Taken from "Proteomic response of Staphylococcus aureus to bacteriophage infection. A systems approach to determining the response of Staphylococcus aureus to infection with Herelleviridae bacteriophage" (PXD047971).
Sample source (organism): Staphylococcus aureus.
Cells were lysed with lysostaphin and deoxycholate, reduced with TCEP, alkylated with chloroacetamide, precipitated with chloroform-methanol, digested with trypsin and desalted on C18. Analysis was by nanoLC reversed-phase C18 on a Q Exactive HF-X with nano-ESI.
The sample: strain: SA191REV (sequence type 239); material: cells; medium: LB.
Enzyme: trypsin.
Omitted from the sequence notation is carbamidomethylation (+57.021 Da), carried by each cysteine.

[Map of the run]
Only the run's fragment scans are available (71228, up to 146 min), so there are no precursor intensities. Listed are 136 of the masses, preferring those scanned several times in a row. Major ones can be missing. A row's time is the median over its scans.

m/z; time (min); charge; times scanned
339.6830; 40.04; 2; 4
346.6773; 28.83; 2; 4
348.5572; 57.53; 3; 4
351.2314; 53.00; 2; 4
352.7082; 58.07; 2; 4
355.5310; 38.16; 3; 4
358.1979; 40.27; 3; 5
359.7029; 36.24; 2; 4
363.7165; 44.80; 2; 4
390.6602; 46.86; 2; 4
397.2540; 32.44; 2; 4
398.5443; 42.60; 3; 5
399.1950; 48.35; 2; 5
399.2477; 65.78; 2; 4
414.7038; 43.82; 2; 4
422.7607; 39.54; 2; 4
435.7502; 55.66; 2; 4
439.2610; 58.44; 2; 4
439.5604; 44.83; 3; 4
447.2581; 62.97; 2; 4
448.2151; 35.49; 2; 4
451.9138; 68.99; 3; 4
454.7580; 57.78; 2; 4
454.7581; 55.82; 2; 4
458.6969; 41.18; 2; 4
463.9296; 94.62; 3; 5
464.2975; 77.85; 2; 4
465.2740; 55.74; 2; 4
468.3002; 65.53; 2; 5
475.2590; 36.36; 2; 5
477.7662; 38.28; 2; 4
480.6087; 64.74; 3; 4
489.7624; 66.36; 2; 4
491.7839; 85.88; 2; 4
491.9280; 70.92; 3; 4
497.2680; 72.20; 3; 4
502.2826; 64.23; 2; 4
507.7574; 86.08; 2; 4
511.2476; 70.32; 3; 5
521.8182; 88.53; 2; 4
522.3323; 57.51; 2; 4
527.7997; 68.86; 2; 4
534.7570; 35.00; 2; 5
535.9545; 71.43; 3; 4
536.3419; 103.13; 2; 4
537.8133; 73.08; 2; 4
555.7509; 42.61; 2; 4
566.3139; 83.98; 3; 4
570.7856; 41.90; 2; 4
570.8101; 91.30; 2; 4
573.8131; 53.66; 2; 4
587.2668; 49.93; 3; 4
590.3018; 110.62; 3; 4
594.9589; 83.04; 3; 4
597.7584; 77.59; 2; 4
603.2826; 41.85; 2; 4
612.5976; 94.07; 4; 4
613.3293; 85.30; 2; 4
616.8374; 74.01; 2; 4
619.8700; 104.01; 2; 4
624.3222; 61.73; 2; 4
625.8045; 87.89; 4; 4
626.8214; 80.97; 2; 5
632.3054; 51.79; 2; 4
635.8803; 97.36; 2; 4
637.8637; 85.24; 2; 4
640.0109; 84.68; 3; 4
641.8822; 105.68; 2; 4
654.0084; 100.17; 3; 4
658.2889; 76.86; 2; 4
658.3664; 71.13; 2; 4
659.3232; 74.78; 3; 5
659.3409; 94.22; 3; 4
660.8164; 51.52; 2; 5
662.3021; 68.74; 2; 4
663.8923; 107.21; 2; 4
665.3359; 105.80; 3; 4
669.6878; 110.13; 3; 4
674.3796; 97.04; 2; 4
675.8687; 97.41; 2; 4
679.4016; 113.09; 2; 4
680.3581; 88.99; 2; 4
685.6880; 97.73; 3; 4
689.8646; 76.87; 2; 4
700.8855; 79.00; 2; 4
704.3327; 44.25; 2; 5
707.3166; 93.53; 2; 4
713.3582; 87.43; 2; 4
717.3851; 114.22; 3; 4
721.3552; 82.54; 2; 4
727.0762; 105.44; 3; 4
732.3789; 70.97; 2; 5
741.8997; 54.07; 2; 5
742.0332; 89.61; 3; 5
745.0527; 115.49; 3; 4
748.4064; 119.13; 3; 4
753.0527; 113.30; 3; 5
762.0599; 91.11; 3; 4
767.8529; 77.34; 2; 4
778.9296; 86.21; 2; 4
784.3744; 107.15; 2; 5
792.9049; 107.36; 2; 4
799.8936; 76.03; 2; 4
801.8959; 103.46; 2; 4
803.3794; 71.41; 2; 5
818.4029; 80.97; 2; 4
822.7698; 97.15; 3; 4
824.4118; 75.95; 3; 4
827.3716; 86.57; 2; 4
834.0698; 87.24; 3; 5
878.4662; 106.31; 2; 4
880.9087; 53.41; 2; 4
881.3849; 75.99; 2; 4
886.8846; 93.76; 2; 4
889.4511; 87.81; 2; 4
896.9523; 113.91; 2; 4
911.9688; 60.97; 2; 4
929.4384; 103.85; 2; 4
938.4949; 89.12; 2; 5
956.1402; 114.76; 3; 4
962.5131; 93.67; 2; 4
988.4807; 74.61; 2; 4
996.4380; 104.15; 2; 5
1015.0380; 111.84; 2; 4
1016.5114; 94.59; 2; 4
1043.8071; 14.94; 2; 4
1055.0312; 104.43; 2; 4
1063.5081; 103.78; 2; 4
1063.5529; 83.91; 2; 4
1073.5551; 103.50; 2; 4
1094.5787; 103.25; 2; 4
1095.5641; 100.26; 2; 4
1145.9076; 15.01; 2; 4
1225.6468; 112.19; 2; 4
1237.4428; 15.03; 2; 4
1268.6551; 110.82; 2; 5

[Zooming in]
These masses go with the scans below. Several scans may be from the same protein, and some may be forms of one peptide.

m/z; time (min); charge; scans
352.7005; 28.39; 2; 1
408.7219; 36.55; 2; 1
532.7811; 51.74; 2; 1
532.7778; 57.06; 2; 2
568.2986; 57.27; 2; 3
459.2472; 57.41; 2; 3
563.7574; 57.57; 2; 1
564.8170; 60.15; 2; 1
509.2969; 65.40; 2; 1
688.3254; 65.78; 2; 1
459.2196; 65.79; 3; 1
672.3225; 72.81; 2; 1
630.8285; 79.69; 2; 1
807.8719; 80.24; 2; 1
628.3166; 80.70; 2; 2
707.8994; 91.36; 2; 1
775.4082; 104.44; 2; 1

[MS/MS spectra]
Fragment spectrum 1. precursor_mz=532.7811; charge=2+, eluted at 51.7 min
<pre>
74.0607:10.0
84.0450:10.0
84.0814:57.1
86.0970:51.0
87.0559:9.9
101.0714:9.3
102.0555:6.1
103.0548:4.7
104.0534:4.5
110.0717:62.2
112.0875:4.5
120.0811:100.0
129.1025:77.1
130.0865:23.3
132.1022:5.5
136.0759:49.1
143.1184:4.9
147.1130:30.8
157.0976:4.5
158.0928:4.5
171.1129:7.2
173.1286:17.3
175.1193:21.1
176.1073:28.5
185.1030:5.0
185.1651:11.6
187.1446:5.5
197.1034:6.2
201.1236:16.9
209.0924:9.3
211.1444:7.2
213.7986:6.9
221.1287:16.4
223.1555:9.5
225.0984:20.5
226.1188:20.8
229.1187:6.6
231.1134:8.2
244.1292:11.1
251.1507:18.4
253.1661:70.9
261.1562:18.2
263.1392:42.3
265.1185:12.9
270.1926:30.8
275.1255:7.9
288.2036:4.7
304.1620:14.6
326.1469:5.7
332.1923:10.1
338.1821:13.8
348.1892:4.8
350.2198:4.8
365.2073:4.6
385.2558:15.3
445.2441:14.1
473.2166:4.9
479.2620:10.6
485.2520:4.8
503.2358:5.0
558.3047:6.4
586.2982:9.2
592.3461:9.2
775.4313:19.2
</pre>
Interpretation: FTSHLFANK
P(correct): 99%
Peak annotations: [(74.0607, "imm T"), (84.0814, "imm K-NH3"), (86.0970, "imm L/I"), (87.0559, "imm N"), (110.0717, "imm H"), (120.0811, "imm F"), (129.1025, "y_1-H2O"), (130.0865, "y_1-NH3"), (147.1130, "y_1"), (221.1287, "a_2"), (231.1134, "b_2-H2O"), (244.1292, "y_2-NH3"), (261.1562, "y_2"), (326.1469, "int(TSH)"), (332.1923, "y_3"), (338.1821, "int(SHL)"), (365.2073, "y_6^2"), (473.2166, "b_4"), (479.2620, "y_4"), (485.2520, "int(SHLF)"), (558.3047, "a_5"), (586.2982, "b_5"), (592.3461, "y_5")]

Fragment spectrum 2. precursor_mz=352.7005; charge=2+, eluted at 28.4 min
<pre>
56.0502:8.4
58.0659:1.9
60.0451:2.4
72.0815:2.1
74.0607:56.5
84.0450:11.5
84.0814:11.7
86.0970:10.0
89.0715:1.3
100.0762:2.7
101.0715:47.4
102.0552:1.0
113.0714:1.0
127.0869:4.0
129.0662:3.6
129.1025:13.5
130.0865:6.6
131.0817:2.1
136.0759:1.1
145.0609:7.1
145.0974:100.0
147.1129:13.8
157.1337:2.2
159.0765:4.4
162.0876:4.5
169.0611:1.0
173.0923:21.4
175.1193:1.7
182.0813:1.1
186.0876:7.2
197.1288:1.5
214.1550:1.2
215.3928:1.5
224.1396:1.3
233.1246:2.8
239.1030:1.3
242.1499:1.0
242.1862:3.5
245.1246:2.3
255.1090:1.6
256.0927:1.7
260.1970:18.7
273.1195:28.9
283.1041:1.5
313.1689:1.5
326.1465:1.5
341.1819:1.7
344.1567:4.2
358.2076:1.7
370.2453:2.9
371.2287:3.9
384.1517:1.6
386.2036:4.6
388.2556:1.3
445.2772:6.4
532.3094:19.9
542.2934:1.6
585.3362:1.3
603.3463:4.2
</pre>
Interpretation: TASGQLK
P(correct): 99%
Peak annotations: [(60.0451, "imm S"), (74.0607, "a_1"), (84.0450, "imm Q-NH3"), (84.0814, "imm K-NH3"), (86.0970, "imm L/I"), (101.0715, "imm Q"), (129.1025, "y_1-H2O"), (130.0865, "y_1-NH3"), (131.0817, "int(AS-CO)"), (145.0609, "int(SG)"), (145.0974, "a_2"), (147.1129, "y_1"), (159.0765, "int(AS)"), (173.0923, "b_2"), (186.0876, "int(GQ)"), (214.1550, "int(QL-CO)"), (242.1499, "int(QL)"), (242.1862, "y_2-H2O"), (255.1090, "int(SGQ-H2O)"), (260.1970, "y_2"), (273.1195, "int(SGQ)"), (344.1567, "int(ASGQ)"), (370.2453, "y_3-H2O"), (371.2287, "y_3-NH3"), (386.2036, "int(SGQL)"), (388.2556, "y_3"), (445.2772, "y_4"), (532.3094, "y_5"), (585.3362, "y_6-H2O"), (603.3463, "y_6")]

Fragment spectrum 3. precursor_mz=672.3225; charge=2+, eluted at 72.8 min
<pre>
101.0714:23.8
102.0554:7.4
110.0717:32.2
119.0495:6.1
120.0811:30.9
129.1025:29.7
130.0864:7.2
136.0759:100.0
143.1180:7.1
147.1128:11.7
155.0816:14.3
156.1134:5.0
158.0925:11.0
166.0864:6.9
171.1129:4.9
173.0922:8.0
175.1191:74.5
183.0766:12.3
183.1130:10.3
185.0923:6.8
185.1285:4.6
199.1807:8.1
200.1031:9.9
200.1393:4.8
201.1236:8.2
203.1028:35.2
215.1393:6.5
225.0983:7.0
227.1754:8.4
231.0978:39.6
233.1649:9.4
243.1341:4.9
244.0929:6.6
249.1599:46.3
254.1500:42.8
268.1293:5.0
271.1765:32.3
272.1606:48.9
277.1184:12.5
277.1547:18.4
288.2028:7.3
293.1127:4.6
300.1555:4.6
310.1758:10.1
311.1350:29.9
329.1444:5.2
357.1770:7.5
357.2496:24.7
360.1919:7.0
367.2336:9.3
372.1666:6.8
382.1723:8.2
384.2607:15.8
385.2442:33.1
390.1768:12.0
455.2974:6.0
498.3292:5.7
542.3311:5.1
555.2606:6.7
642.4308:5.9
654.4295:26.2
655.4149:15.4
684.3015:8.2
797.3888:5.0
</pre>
Interpretation: EAQAFIENMYK
P(correct): 90%
Peak annotations: [(101.0714, "imm Q"), (102.0554, "a_1"), (120.0811, "imm F"), (129.1025, "y_1-H2O"), (130.0864, "y_1-NH3"), (136.0759, "imm Y"), (147.1128, "y_1"), (173.0922, "a_2"), (183.0766, "b_2-H2O"), (310.1758, "y_2"), (311.1350, "b_3-H2O"), (329.1444, "b_3"), (357.1770, "int(IEN)"), (382.1723, "b_4-H2O"), (555.2606, "y_4"), (684.3015, "y_5"), (797.3888, "y_6")]

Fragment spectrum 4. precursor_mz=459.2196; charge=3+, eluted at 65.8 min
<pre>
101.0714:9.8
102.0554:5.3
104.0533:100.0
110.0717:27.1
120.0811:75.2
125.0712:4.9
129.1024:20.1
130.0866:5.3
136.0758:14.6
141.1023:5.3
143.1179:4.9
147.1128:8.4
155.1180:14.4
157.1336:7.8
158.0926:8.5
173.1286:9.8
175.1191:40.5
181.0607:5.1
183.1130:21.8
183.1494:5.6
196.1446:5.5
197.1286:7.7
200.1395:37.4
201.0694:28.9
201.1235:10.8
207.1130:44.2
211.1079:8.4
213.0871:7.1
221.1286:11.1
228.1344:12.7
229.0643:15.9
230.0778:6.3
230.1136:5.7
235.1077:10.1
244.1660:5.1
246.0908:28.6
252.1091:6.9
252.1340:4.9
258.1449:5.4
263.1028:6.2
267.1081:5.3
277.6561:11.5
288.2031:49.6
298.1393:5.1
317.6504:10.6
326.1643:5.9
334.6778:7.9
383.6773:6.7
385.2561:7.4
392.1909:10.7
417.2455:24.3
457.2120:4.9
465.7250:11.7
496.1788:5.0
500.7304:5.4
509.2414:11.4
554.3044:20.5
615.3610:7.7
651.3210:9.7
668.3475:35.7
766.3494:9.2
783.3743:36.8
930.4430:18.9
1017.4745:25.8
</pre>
Interpretation: MNLSFDNHELR
P(correct): 99%
Peak annotations: [(102.0554, "imm E"), (104.0533, "imm M"), (110.0717, "imm H"), (120.0811, "imm F"), (158.0926, "y_1-NH3"), (173.1286, "int(LS-CO)"), (175.1191, "y_1"), (183.1130, "int(LS-H2O)"), (200.1395, "int(NL-CO)"), (201.1235, "int(LS)"), (207.1130, "int(SF-CO)"), (228.1344, "int(NL)"), (229.0643, "b_2-NH3"), (230.0778, "int(DN)"), (235.1077, "int(SF)"), (246.0908, "b_2"), (252.1091, "int(NH)"), (263.1028, "int(FD)"), (267.1081, "int(HE)"), (277.6561, "y_4^2"), (288.2031, "y_2"), (326.1643, "y_5-NH3^2"), (334.6778, "y_5^2"), (383.6773, "y_6-NH3^2"), (392.1909, "y_6^2"), (417.2455, "y_3"), (457.2120, "y_7-NH3^2"), (465.7250, "y_7^2"), (496.1788, "int(DNHE)"), (500.7304, "y_8-NH3^2"), (509.2414, "y_8^2"), (554.3044, "y_4"), (651.3210, "y_5-NH3"), (668.3475, "y_5"), (766.3494, "y_6-NH3"), (783.3743, "y_6"), (930.4430, "y_7"), (1017.4745, "y_8")]

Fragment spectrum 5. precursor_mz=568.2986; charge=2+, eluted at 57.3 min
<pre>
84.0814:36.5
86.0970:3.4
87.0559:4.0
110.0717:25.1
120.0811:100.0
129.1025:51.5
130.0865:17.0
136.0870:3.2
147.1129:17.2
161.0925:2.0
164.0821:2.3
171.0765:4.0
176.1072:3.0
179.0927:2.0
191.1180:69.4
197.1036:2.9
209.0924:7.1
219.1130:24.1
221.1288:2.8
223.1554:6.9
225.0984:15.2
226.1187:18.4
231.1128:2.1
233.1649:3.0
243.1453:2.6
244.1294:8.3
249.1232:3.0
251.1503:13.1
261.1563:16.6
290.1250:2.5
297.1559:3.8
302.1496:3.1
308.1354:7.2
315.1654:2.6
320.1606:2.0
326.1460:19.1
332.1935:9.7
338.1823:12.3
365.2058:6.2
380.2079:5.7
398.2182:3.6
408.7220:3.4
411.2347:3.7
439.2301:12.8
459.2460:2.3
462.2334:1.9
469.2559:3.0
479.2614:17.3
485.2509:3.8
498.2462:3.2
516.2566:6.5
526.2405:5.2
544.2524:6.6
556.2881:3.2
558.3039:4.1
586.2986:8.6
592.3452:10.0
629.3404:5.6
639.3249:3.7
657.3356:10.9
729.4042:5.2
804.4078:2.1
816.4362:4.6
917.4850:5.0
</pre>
Against scan 1, the neutral mass is about 71.03 Da heavier. Recurring here: scan 1's y_1, y_2, y_3, y_4, y_5 and y_6^2. Shifted by that mass: scan 1's b_4 to 544.2524 (b_5 here), b_5 to 657.3356 (b_6 here).
Interpretation: AFTSHLFANK
P(correct): 99%
Peak annotations: [(84.0814, "imm K-NH3"), (86.0970, "imm L/I"), (87.0559, "imm N"), (110.0717, "imm H"), (120.0811, "imm F"), (129.1025, "y_1-H2O"), (130.0865, "y_1-NH3"), (147.1129, "y_1"), (191.1180, "a_2"), (197.1036, "int(SH-CO)"), (219.1130, "b_2"), (221.1288, "int(FT-CO)"), (223.1554, "int(HL-CO)"), (225.0984, "int(SH)"), (231.1128, "int(FT-H2O)"), (243.1453, "y_2-H2O"), (244.1294, "y_2-NH3"), (249.1232, "int(FT)"), (251.1503, "int(HL)"), (261.1563, "y_2"), (302.1496, "b_3-H2O"), (308.1354, "int(TSH-H2O)"), (315.1654, "y_3-NH3"), (320.1606, "b_3"), (326.1460, "int(TSH)"), (332.1935, "y_3"), (338.1823, "int(SHL)"), (365.2058, "y_6^2"), (398.2182, "int(HLF)"), (408.7220, "y_7^2"), (439.2301, "int(TSHL)"), (459.2460, "y_8^2"), (462.2334, "y_4-NH3"), (469.2559, "int(HLFA)"), (479.2614, "y_4"), (485.2509, "int(SHLF)"), (516.2566, "a_5"), (526.2405, "b_5-H2O"), (544.2524, "b_5"), (592.3452, "y_5"), (629.3404, "a_6"), (639.3249, "b_6-H2O"), (657.3356, "b_6"), (729.4042, "y_6"), (804.4078, "b_7"), (816.4362, "y_7"), (917.4850, "y_8")]

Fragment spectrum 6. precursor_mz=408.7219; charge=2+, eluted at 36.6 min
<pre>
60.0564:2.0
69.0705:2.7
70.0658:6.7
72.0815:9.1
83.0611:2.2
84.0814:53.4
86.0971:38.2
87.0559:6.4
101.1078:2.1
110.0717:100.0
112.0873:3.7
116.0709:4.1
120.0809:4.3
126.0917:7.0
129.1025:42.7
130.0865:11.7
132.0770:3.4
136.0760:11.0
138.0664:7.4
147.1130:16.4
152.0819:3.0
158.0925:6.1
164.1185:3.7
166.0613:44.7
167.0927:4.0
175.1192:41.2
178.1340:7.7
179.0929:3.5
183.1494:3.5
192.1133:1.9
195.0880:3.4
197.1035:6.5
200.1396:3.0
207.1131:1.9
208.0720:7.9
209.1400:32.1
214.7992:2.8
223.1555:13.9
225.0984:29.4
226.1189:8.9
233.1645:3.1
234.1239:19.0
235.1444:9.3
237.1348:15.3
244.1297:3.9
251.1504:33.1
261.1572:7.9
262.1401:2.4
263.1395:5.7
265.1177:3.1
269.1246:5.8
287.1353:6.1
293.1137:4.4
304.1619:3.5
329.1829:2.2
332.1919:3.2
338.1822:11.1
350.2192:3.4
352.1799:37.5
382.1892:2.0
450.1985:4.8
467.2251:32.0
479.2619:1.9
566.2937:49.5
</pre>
Compared with scan 1, this peptide measures about 248.12 Da lighter. Recurring here: scan 1's y_1, y_2, y_3 and y_4. Moved by the same mass: scan 1's b_4 to 225.0984 (b_2 here), b_5 to 338.1822 (b_3 here).
Interpretation: SHLFANK
P(correct): 95%
Peak annotations: [(84.0814, "imm K-NH3"), (86.0971, "imm L/I"), (87.0559, "imm N"), (101.1078, "imm K"), (110.0717, "imm H"), (120.0809, "imm F"), (129.1025, "y_1-H2O"), (130.0865, "y_1-NH3"), (147.1130, "y_1"), (197.1035, "a_2"), (225.0984, "b_2"), (234.1239, "b_4-H2O^2"), (244.1297, "y_2-NH3"), (261.1572, "y_2"), (332.1919, "y_3"), (338.1822, "b_3"), (479.2619, "y_4")]

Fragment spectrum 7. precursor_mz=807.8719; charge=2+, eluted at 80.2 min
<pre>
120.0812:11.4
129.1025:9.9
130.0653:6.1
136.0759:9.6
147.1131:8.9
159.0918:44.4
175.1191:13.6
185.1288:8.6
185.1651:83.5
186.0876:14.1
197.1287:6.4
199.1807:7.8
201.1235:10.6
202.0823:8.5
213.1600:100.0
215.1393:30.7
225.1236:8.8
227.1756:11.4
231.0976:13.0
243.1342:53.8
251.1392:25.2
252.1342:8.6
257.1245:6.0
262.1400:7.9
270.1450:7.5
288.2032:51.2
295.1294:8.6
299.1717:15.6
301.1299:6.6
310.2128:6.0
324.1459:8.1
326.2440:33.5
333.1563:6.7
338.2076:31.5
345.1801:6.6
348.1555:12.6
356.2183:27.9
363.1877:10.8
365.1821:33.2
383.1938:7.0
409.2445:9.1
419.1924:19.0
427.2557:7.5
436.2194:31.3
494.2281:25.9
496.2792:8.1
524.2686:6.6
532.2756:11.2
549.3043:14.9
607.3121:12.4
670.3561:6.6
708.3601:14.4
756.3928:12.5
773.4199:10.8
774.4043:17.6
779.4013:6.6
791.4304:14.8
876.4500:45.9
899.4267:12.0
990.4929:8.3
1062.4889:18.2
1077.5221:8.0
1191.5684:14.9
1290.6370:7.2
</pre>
Interpretation: unknown
Several fragments fit a peptide of similar m/z: VILVNSNPATIMTDK (2+, m/z 808.44): y_1 147.1131, b_2 213.1600, y_2 262.1400, b_3 326.2440, y_3 363.1877, y_4 494.2281, y_5 607.3121, y_6 708.3601, y_7 779.4013, y_8 876.4500, y_9 990.4929, y_10 1077.5221, y_11 1191.5684, y_12 1290.6370

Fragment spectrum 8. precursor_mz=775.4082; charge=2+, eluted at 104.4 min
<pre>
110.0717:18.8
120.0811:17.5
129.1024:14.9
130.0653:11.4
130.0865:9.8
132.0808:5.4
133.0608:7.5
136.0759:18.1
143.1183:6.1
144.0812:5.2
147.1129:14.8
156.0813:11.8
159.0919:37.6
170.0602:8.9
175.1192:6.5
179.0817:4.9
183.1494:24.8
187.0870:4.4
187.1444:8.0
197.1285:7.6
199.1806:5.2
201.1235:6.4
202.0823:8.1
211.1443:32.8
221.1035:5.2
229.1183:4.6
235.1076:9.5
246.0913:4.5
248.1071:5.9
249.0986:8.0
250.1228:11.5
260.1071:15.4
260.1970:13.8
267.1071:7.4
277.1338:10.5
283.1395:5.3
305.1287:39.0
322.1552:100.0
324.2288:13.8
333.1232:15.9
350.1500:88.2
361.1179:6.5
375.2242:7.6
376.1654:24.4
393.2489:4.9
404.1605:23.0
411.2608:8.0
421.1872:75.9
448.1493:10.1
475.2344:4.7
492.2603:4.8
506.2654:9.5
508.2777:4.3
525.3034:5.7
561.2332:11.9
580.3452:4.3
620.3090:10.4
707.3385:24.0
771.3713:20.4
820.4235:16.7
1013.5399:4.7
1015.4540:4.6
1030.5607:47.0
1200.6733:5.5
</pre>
Interpretation: WYAVPIISNMDLK
P(correct): 99%
Peak annotations: [(129.1024, "y_1-H2O"), (130.0865, "y_1-NH3"), (136.0759, "imm Y"), (147.1129, "y_1"), (159.0919, "imm W"), (183.1494, "int(PI-CO)"), (197.1285, "int(VP)"), (201.1235, "int(IS)"), (202.0823, "int(SN)"), (211.1443, "int(PI)"), (229.1183, "int(DL)"), (235.1076, "int(YA)"), (246.0913, "int(NM)"), (260.1970, "y_2"), (322.1552, "a_2"), (324.2288, "int(PII)"), (333.1232, "int(SNM)"), (350.1500, "b_2"), (361.1179, "int(NMD)"), (375.2242, "y_3"), (411.2608, "int(PIIS)"), (421.1872, "b_3"), (448.1493, "int(SNMD)"), (506.2654, "y_4"), (525.3034, "int(PIISN)"), (620.3090, "y_5"), (707.3385, "y_6"), (820.4235, "y_7"), (1013.5399, "y_9-NH3"), (1030.5607, "y_9"), (1200.6733, "y_11")]

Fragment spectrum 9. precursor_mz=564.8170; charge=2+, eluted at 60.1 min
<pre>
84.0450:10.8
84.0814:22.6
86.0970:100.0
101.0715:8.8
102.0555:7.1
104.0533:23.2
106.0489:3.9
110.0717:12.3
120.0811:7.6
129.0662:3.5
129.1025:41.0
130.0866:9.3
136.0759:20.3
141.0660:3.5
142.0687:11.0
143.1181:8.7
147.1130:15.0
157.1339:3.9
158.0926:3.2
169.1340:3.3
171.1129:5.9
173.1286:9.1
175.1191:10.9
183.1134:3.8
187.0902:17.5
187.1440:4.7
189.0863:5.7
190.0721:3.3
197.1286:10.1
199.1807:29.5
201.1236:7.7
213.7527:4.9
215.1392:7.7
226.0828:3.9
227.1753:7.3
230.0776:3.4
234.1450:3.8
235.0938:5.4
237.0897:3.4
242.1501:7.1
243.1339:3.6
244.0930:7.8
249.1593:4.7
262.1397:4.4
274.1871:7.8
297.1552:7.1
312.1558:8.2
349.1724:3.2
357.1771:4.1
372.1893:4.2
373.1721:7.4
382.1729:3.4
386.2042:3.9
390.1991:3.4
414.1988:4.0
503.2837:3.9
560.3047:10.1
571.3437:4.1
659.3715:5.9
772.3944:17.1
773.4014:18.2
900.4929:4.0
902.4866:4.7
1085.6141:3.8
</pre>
Interpretation: ILENVGLQDK
P(correct): 99%
Peak annotations: [(84.0450, "imm E-H2O"), (84.0814, "imm K-NH3"), (86.0970, "imm L/I"), (101.0715, "imm Q"), (102.0555, "imm E"), (129.1025, "y_1-H2O"), (130.0866, "y_1-NH3"), (147.1130, "y_1"), (199.1807, "a_2"), (227.1753, "b_2"), (262.1397, "y_2"), (357.1771, "int(LEN)"), (372.1893, "y_3-H2O"), (373.1721, "y_3-NH3"), (390.1991, "y_3"), (414.1988, "int(GLQD)"), (503.2837, "y_4"), (560.3047, "y_5"), (659.3715, "y_6")]

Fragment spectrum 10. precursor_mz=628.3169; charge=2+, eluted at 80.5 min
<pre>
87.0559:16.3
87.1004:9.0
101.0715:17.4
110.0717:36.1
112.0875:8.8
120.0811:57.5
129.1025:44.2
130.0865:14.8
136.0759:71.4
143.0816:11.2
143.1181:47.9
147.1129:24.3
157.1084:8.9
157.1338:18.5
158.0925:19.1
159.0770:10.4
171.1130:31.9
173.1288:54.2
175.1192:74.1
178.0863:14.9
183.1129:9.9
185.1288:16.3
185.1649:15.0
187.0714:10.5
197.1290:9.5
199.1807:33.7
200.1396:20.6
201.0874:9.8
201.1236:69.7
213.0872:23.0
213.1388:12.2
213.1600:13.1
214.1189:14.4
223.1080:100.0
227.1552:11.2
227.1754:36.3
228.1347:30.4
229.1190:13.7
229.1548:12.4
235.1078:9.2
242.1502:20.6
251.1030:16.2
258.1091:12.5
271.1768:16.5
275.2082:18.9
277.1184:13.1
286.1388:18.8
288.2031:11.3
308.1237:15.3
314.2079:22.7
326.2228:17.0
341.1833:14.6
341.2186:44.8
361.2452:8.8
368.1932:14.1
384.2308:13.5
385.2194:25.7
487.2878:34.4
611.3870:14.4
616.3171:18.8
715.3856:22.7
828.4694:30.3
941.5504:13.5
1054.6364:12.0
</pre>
Interpretation: VADAFEFDTLK
P(correct): 90%
Peak annotations: [(120.0811, "imm F"), (129.1025, "y_1-H2O"), (130.0865, "y_1-NH3"), (143.1181, "a_2"), (147.1129, "y_1"), (171.1130, "b_2"), (286.1388, "b_3"), (361.2452, "y_3")]
Probable co-eluting peptide: TVLILVNAQQR (2+, m/z 627.88): y_1 175.1192, b_2 201.1236, b_3 314.2079, y_5 616.3171, y_6 715.3856, y_7 828.4694, y_8 941.5504, y_9 1054.6364

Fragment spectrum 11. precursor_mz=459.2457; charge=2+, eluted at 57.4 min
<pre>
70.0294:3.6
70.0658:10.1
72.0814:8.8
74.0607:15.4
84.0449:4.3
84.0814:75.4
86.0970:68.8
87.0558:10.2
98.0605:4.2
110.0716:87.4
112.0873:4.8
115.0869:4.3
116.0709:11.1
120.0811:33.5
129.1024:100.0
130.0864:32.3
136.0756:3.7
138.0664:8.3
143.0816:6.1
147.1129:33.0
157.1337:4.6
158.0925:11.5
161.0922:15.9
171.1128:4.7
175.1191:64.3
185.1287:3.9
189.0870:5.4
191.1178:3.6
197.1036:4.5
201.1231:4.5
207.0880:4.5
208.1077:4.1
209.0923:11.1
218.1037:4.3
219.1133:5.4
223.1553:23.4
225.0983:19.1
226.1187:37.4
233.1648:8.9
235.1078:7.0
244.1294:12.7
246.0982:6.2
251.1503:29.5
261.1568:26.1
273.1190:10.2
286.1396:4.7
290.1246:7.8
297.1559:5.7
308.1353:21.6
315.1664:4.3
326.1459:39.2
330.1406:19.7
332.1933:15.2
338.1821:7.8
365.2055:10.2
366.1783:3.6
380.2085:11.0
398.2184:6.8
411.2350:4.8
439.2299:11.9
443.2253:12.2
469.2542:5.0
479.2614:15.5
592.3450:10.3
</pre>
Compared with scan 6, this peptide measures about 101.05 Da heavier. Shared peaks include scan 6's y_1, y_2, y_3 and y_4. Shifted by that mass: that scan's b_2 to 326.1459 (b_3 here), b_3 to 439.2299 (b_4 here).
Interpretation: TSHLFANK
P(correct): 99%
Peak annotations: [(74.0607, "a_1"), (84.0814, "imm K-NH3"), (86.0970, "imm L/I"), (87.0558, "imm N"), (110.0716, "imm H"), (120.0811, "imm F"), (129.1024, "y_1-H2O"), (130.0864, "y_1-NH3"), (147.1129, "y_1"), (161.0922, "a_2"), (189.0870, "b_2"), (191.1178, "int(FA-CO)"), (197.1036, "int(SH-CO)"), (207.0880, "int(SH-H2O)"), (219.1133, "int(FA)"), (223.1553, "int(HL-CO)"), (225.0983, "int(SH)"), (244.1294, "y_2-NH3"), (251.1503, "int(HL)"), (261.1568, "y_2"), (308.1353, "b_3-H2O"), (315.1664, "y_3-NH3"), (326.1459, "b_3"), (332.1933, "y_3"), (338.1821, "int(SHL)"), (365.2055, "y_6^2"), (398.2184, "int(HLF)"), (411.2350, "a_4"), (439.2299, "b_4"), (469.2542, "int(HLFA)"), (479.2614, "y_4"), (592.3450, "y_5")]

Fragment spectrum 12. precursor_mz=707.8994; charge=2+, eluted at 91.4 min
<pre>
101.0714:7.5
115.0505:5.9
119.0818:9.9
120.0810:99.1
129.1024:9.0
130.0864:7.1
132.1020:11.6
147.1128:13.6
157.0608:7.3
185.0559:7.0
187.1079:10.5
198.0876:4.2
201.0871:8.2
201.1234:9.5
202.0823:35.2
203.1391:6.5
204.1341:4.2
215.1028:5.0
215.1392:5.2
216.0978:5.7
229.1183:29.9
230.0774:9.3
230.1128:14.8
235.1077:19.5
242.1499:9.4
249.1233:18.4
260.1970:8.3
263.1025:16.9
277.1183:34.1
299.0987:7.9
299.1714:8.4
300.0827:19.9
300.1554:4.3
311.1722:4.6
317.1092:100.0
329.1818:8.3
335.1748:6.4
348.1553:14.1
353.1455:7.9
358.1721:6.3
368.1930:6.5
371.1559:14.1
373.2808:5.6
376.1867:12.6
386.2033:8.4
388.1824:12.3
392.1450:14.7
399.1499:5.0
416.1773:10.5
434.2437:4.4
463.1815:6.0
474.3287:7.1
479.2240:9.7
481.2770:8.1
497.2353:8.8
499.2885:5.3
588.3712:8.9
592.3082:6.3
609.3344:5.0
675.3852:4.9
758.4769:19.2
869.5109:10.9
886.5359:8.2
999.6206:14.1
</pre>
Interpretation: SNDVLQGINTLIK
P(correct): 99%
Peak annotations: [(101.0714, "imm Q"), (129.1024, "y_1-H2O"), (130.0864, "y_1-NH3"), (147.1128, "y_1"), (185.0559, "b_2-NH3"), (202.0823, "b_2"), (260.1970, "y_2"), (299.0987, "b_3-H2O"), (299.1714, "int(LQG)"), (300.0827, "b_3-NH3"), (311.1722, "int(INT-H2O)"), (317.1092, "b_3"), (329.1818, "int(INT)"), (373.2808, "y_3"), (386.2033, "int(GINT)"), (388.1824, "a_4"), (399.1499, "b_4-NH3"), (416.1773, "b_4"), (474.3287, "y_4"), (588.3712, "y_5"), (758.4769, "y_7"), (869.5109, "y_8-NH3"), (886.5359, "y_8"), (999.6206, "y_9")]
Probable co-eluting peptide: TQQIGVIGLAVMGK (2+, m/z 707.91): y_2 204.1341, b_2 230.1128, y_3 335.1748, b_3 358.1721, y_4 434.2437, y_7 675.3852

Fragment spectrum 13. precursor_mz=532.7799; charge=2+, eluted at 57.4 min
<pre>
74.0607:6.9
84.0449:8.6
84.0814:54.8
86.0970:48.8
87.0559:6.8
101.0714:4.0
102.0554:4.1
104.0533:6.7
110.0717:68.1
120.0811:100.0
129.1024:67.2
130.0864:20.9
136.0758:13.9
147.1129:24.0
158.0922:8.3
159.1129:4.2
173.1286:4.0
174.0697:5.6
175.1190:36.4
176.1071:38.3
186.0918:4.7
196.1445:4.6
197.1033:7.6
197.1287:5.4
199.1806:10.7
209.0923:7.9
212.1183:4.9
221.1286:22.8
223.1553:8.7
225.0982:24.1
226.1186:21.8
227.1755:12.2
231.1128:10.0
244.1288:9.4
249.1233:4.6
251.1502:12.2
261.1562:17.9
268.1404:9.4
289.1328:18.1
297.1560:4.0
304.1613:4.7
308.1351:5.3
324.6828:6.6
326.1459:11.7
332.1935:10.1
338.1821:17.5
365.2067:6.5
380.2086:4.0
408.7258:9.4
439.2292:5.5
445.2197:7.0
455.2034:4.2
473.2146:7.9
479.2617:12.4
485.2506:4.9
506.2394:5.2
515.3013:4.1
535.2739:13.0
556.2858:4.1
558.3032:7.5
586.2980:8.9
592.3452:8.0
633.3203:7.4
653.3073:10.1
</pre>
The same precursor as scan 1, but 6 min later. Shared peaks include scan 1's b_4, b_5, y_1, y_2, y_3, y_4, y_5 and y_6^2.
Interpretation: FTSHLFANK
P(correct): 99%
Peak annotations: [(74.0607, "imm T"), (84.0814, "imm K-NH3"), (86.0970, "imm L/I"), (87.0559, "imm N"), (110.0717, "imm H"), (120.0811, "imm F"), (129.1024, "y_1-H2O"), (130.0864, "y_1-NH3"), (147.1129, "y_1"), (197.1033, "int(SH-CO)"), (221.1286, "a_2"), (223.1553, "int(HL-CO)"), (225.0982, "int(SH)"), (231.1128, "b_2-H2O"), (244.1288, "y_2-NH3"), (249.1233, "b_2"), (251.1502, "int(HL)"), (261.1562, "y_2"), (308.1351, "int(TSH-H2O)"), (326.1459, "int(TSH)"), (332.1935, "y_3"), (338.1821, "int(SHL)"), (365.2067, "y_6^2"), (408.7258, "y_7^2"), (439.2292, "int(TSHL)"), (445.2197, "a_4"), (455.2034, "b_4-H2O"), (473.2146, "b_4"), (479.2617, "y_4"), (485.2506, "int(SHLF)"), (558.3032, "a_5"), (586.2980, "b_5"), (592.3452, "y_5")]

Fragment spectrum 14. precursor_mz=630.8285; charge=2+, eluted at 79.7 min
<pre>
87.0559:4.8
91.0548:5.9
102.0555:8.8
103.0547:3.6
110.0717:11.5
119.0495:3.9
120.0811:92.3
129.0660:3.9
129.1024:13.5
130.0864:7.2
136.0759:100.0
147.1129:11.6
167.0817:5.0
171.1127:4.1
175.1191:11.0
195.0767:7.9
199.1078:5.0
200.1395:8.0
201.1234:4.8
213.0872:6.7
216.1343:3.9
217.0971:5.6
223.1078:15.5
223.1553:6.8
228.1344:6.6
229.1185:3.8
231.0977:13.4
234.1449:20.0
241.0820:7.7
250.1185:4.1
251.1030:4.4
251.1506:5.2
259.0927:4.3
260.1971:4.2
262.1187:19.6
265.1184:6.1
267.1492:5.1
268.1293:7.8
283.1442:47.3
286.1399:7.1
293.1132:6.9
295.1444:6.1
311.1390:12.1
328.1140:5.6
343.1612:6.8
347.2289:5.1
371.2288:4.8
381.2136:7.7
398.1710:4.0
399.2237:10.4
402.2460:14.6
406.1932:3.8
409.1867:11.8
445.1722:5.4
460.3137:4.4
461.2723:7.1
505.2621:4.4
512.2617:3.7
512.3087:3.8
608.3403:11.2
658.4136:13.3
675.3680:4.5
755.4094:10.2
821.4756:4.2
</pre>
Interpretation: FYEYPTSLIK
P(correct): 99%
Peak annotations: [(102.0555, "imm E"), (120.0811, "imm F"), (129.1024, "y_1-H2O"), (130.0864, "y_1-NH3"), (136.0759, "imm Y"), (147.1129, "y_1"), (171.1127, "int(PT-CO)"), (199.1078, "int(PT)"), (201.1234, "int(SL)"), (260.1971, "y_2"), (265.1184, "int(YE-CO)"), (268.1293, "int(PTS-H2O)"), (283.1442, "a_2"), (286.1399, "int(PTS)"), (293.1132, "int(YE)"), (311.1390, "b_2"), (399.2237, "int(PTSL)"), (460.3137, "y_4"), (512.3087, "int(PTSLI)"), (658.4136, "y_6"), (821.4756, "y_7")]

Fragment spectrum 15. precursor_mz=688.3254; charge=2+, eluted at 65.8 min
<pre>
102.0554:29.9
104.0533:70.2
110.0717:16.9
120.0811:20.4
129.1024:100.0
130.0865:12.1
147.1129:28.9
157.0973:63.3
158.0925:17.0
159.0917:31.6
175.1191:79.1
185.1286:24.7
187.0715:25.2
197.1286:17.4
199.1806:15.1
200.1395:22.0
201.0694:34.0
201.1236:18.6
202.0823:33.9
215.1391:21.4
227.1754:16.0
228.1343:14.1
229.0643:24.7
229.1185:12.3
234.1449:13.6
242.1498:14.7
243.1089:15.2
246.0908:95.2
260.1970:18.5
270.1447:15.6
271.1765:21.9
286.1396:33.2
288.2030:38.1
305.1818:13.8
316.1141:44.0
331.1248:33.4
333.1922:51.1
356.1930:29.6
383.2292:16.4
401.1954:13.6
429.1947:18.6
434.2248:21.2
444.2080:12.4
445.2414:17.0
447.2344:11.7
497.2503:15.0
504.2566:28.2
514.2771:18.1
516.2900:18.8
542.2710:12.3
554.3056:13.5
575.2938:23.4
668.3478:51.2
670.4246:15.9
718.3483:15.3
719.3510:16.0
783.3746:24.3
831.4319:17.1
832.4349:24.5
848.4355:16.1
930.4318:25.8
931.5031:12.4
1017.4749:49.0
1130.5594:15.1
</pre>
Same neutral mass as scan 4, in a different charge state and at about the same time. Recurring here: scan 4's b_2, y_1, y_2, y_4, y_5, y_6 and y_8.
Interpretation: MNLSFDNHELR
P(correct): 99%
Peak annotations: [(102.0554, "imm E"), (104.0533, "imm M"), (110.0717, "imm H"), (120.0811, "imm F"), (158.0925, "y_1-NH3"), (175.1191, "y_1"), (229.0643, "b_2-NH3"), (246.0908, "b_2"), (271.1765, "y_2-NH3"), (288.2030, "y_2"), (554.3056, "y_4"), (668.3478, "y_5"), (783.3746, "y_6"), (1017.4749, "y_8"), (1130.5594, "y_9")]
Probable co-eluting peptide: GVEIQSDLVEASK (2+, m/z 687.86): y_1 147.1129, b_2 157.0973, y_2 234.1449, b_3 286.1396, y_3 305.1818, y_4 434.2248, y_8 848.4355

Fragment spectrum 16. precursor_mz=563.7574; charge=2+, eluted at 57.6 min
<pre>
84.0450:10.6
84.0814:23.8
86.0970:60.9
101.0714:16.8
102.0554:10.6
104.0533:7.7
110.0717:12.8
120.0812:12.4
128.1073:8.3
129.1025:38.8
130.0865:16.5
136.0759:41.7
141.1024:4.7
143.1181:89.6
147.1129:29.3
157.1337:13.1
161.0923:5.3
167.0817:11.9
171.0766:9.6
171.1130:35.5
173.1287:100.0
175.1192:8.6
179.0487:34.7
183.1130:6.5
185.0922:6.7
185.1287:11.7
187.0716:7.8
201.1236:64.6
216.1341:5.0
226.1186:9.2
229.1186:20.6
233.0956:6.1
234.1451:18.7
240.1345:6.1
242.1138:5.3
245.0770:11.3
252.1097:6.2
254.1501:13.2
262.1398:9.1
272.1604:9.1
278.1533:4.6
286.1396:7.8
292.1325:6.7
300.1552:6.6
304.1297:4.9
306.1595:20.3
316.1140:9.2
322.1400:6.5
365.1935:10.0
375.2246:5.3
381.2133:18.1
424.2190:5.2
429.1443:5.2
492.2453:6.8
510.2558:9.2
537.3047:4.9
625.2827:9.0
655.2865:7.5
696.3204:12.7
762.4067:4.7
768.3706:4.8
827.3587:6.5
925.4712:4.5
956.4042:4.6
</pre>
Interpretation: AVEMADEFSK
P(correct): 99%
Peak annotations: [(84.0450, "imm E-H2O"), (84.0814, "imm K-NH3"), (102.0554, "imm E"), (104.0533, "imm M"), (120.0812, "imm F"), (129.1025, "y_1-H2O"), (130.0865, "y_1-NH3"), (143.1181, "a_2"), (147.1129, "y_1"), (171.1130, "b_2"), (216.1341, "y_2-H2O"), (234.1451, "y_2"), (272.1604, "a_3"), (300.1552, "b_3"), (316.1140, "int(ADE)"), (381.2133, "y_3"), (492.2453, "y_4-H2O"), (510.2558, "y_4"), (625.2827, "y_5"), (696.3204, "y_6"), (827.3587, "y_7"), (956.4042, "y_8")]

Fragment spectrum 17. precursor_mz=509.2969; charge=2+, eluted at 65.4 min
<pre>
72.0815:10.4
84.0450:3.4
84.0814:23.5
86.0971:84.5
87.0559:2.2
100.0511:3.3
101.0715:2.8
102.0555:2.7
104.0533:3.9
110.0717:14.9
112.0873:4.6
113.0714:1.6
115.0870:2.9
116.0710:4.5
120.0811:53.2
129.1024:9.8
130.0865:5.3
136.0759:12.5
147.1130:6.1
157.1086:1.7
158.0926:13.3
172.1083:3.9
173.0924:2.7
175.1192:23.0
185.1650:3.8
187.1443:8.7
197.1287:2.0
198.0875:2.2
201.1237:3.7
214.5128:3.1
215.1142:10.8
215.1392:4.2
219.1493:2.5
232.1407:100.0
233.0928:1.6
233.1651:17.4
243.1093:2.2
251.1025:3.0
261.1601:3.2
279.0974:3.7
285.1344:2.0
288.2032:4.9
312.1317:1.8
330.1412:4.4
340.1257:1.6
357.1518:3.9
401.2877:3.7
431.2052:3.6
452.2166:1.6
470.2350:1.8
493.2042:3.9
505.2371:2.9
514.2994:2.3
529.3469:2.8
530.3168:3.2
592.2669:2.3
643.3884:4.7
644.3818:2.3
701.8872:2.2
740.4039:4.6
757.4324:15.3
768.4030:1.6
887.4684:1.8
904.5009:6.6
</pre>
Interpretation: IFNNQLIR
P(correct): 99%
Peak annotations: [(84.0450, "imm Q-NH3"), (86.0971, "imm L/I"), (87.0559, "imm N"), (101.0715, "imm Q"), (112.0873, "imm R-NH3"), (120.0811, "imm F"), (157.1086, "y_1-H2O"), (158.0926, "y_1-NH3"), (175.1192, "y_1"), (215.1142, "int(NQ-CO)"), (233.1651, "a_2"), (243.1093, "int(NQ)"), (261.1601, "b_2"), (288.2032, "y_2"), (357.1518, "int(NNQ)"), (401.2877, "y_3"), (470.2350, "int(NNQL)"), (529.3469, "y_4"), (643.3884, "y_5"), (740.4039, "y_6-NH3"), (757.4324, "y_6"), (887.4684, "y_7-NH3"), (904.5009, "y_7")]

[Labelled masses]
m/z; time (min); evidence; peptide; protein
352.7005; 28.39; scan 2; TASGQLK; rpmI
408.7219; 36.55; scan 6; SHLFANK; rpmI
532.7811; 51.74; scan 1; FTSHLFANK; rpmI
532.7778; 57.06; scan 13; FTSHLFANK; rpmI
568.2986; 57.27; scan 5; AFTSHLFANK; rpmI
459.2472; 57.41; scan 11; TSHLFANK; rpmI
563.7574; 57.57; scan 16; AVEMADEFSK; Uncharacterized protein (A0A2L2EVY2)
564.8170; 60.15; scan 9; ILENVGLQDK; Uncharacterized protein (A0A2L2EVY2)
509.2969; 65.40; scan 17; IFNNQLIR; nos
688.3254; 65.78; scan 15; MNLSFDNHELR; Uncharacterized protein (A0A2L2EVY2)
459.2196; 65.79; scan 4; MNLSFDNHELR; Uncharacterized protein (A0A2L2EVY2)
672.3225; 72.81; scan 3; EAQAFIENMYK; nos
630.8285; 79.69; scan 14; FYEYPTSLIK; nos
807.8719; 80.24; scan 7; unknown; -
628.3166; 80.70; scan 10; VADAFEFDTLK; nos
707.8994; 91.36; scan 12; SNDVLQGINTLIK; Uncharacterized protein (A0A2L2EVY2)
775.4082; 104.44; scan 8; WYAVPIISNMDLK; nos

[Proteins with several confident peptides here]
- Scans 1, 2, 5, 6, 11 and 13: 5 peptides of Large ribosomal subunit protein bL35 (rpmI, P66275). These scans cover residues 17-23 and 27-36 of its 66 residues.
- Scans 3, 8, 10, 14 and 17: 5 peptides of Nitric oxide synthase oxygenase (nos, P0A004). These scans cover residues 5-15, 117-124, 171-180, 199-211 and 248-258 of its 358 residues.
- Scans 4, 9, 12, 15 and 16: 4 peptides of Uncharacterized protein (SAMEA70245418_00998, A0A2L2EVY2). These scans cover residues 39-48, 64-73, 81-91 and 166-178 of its 278 residues.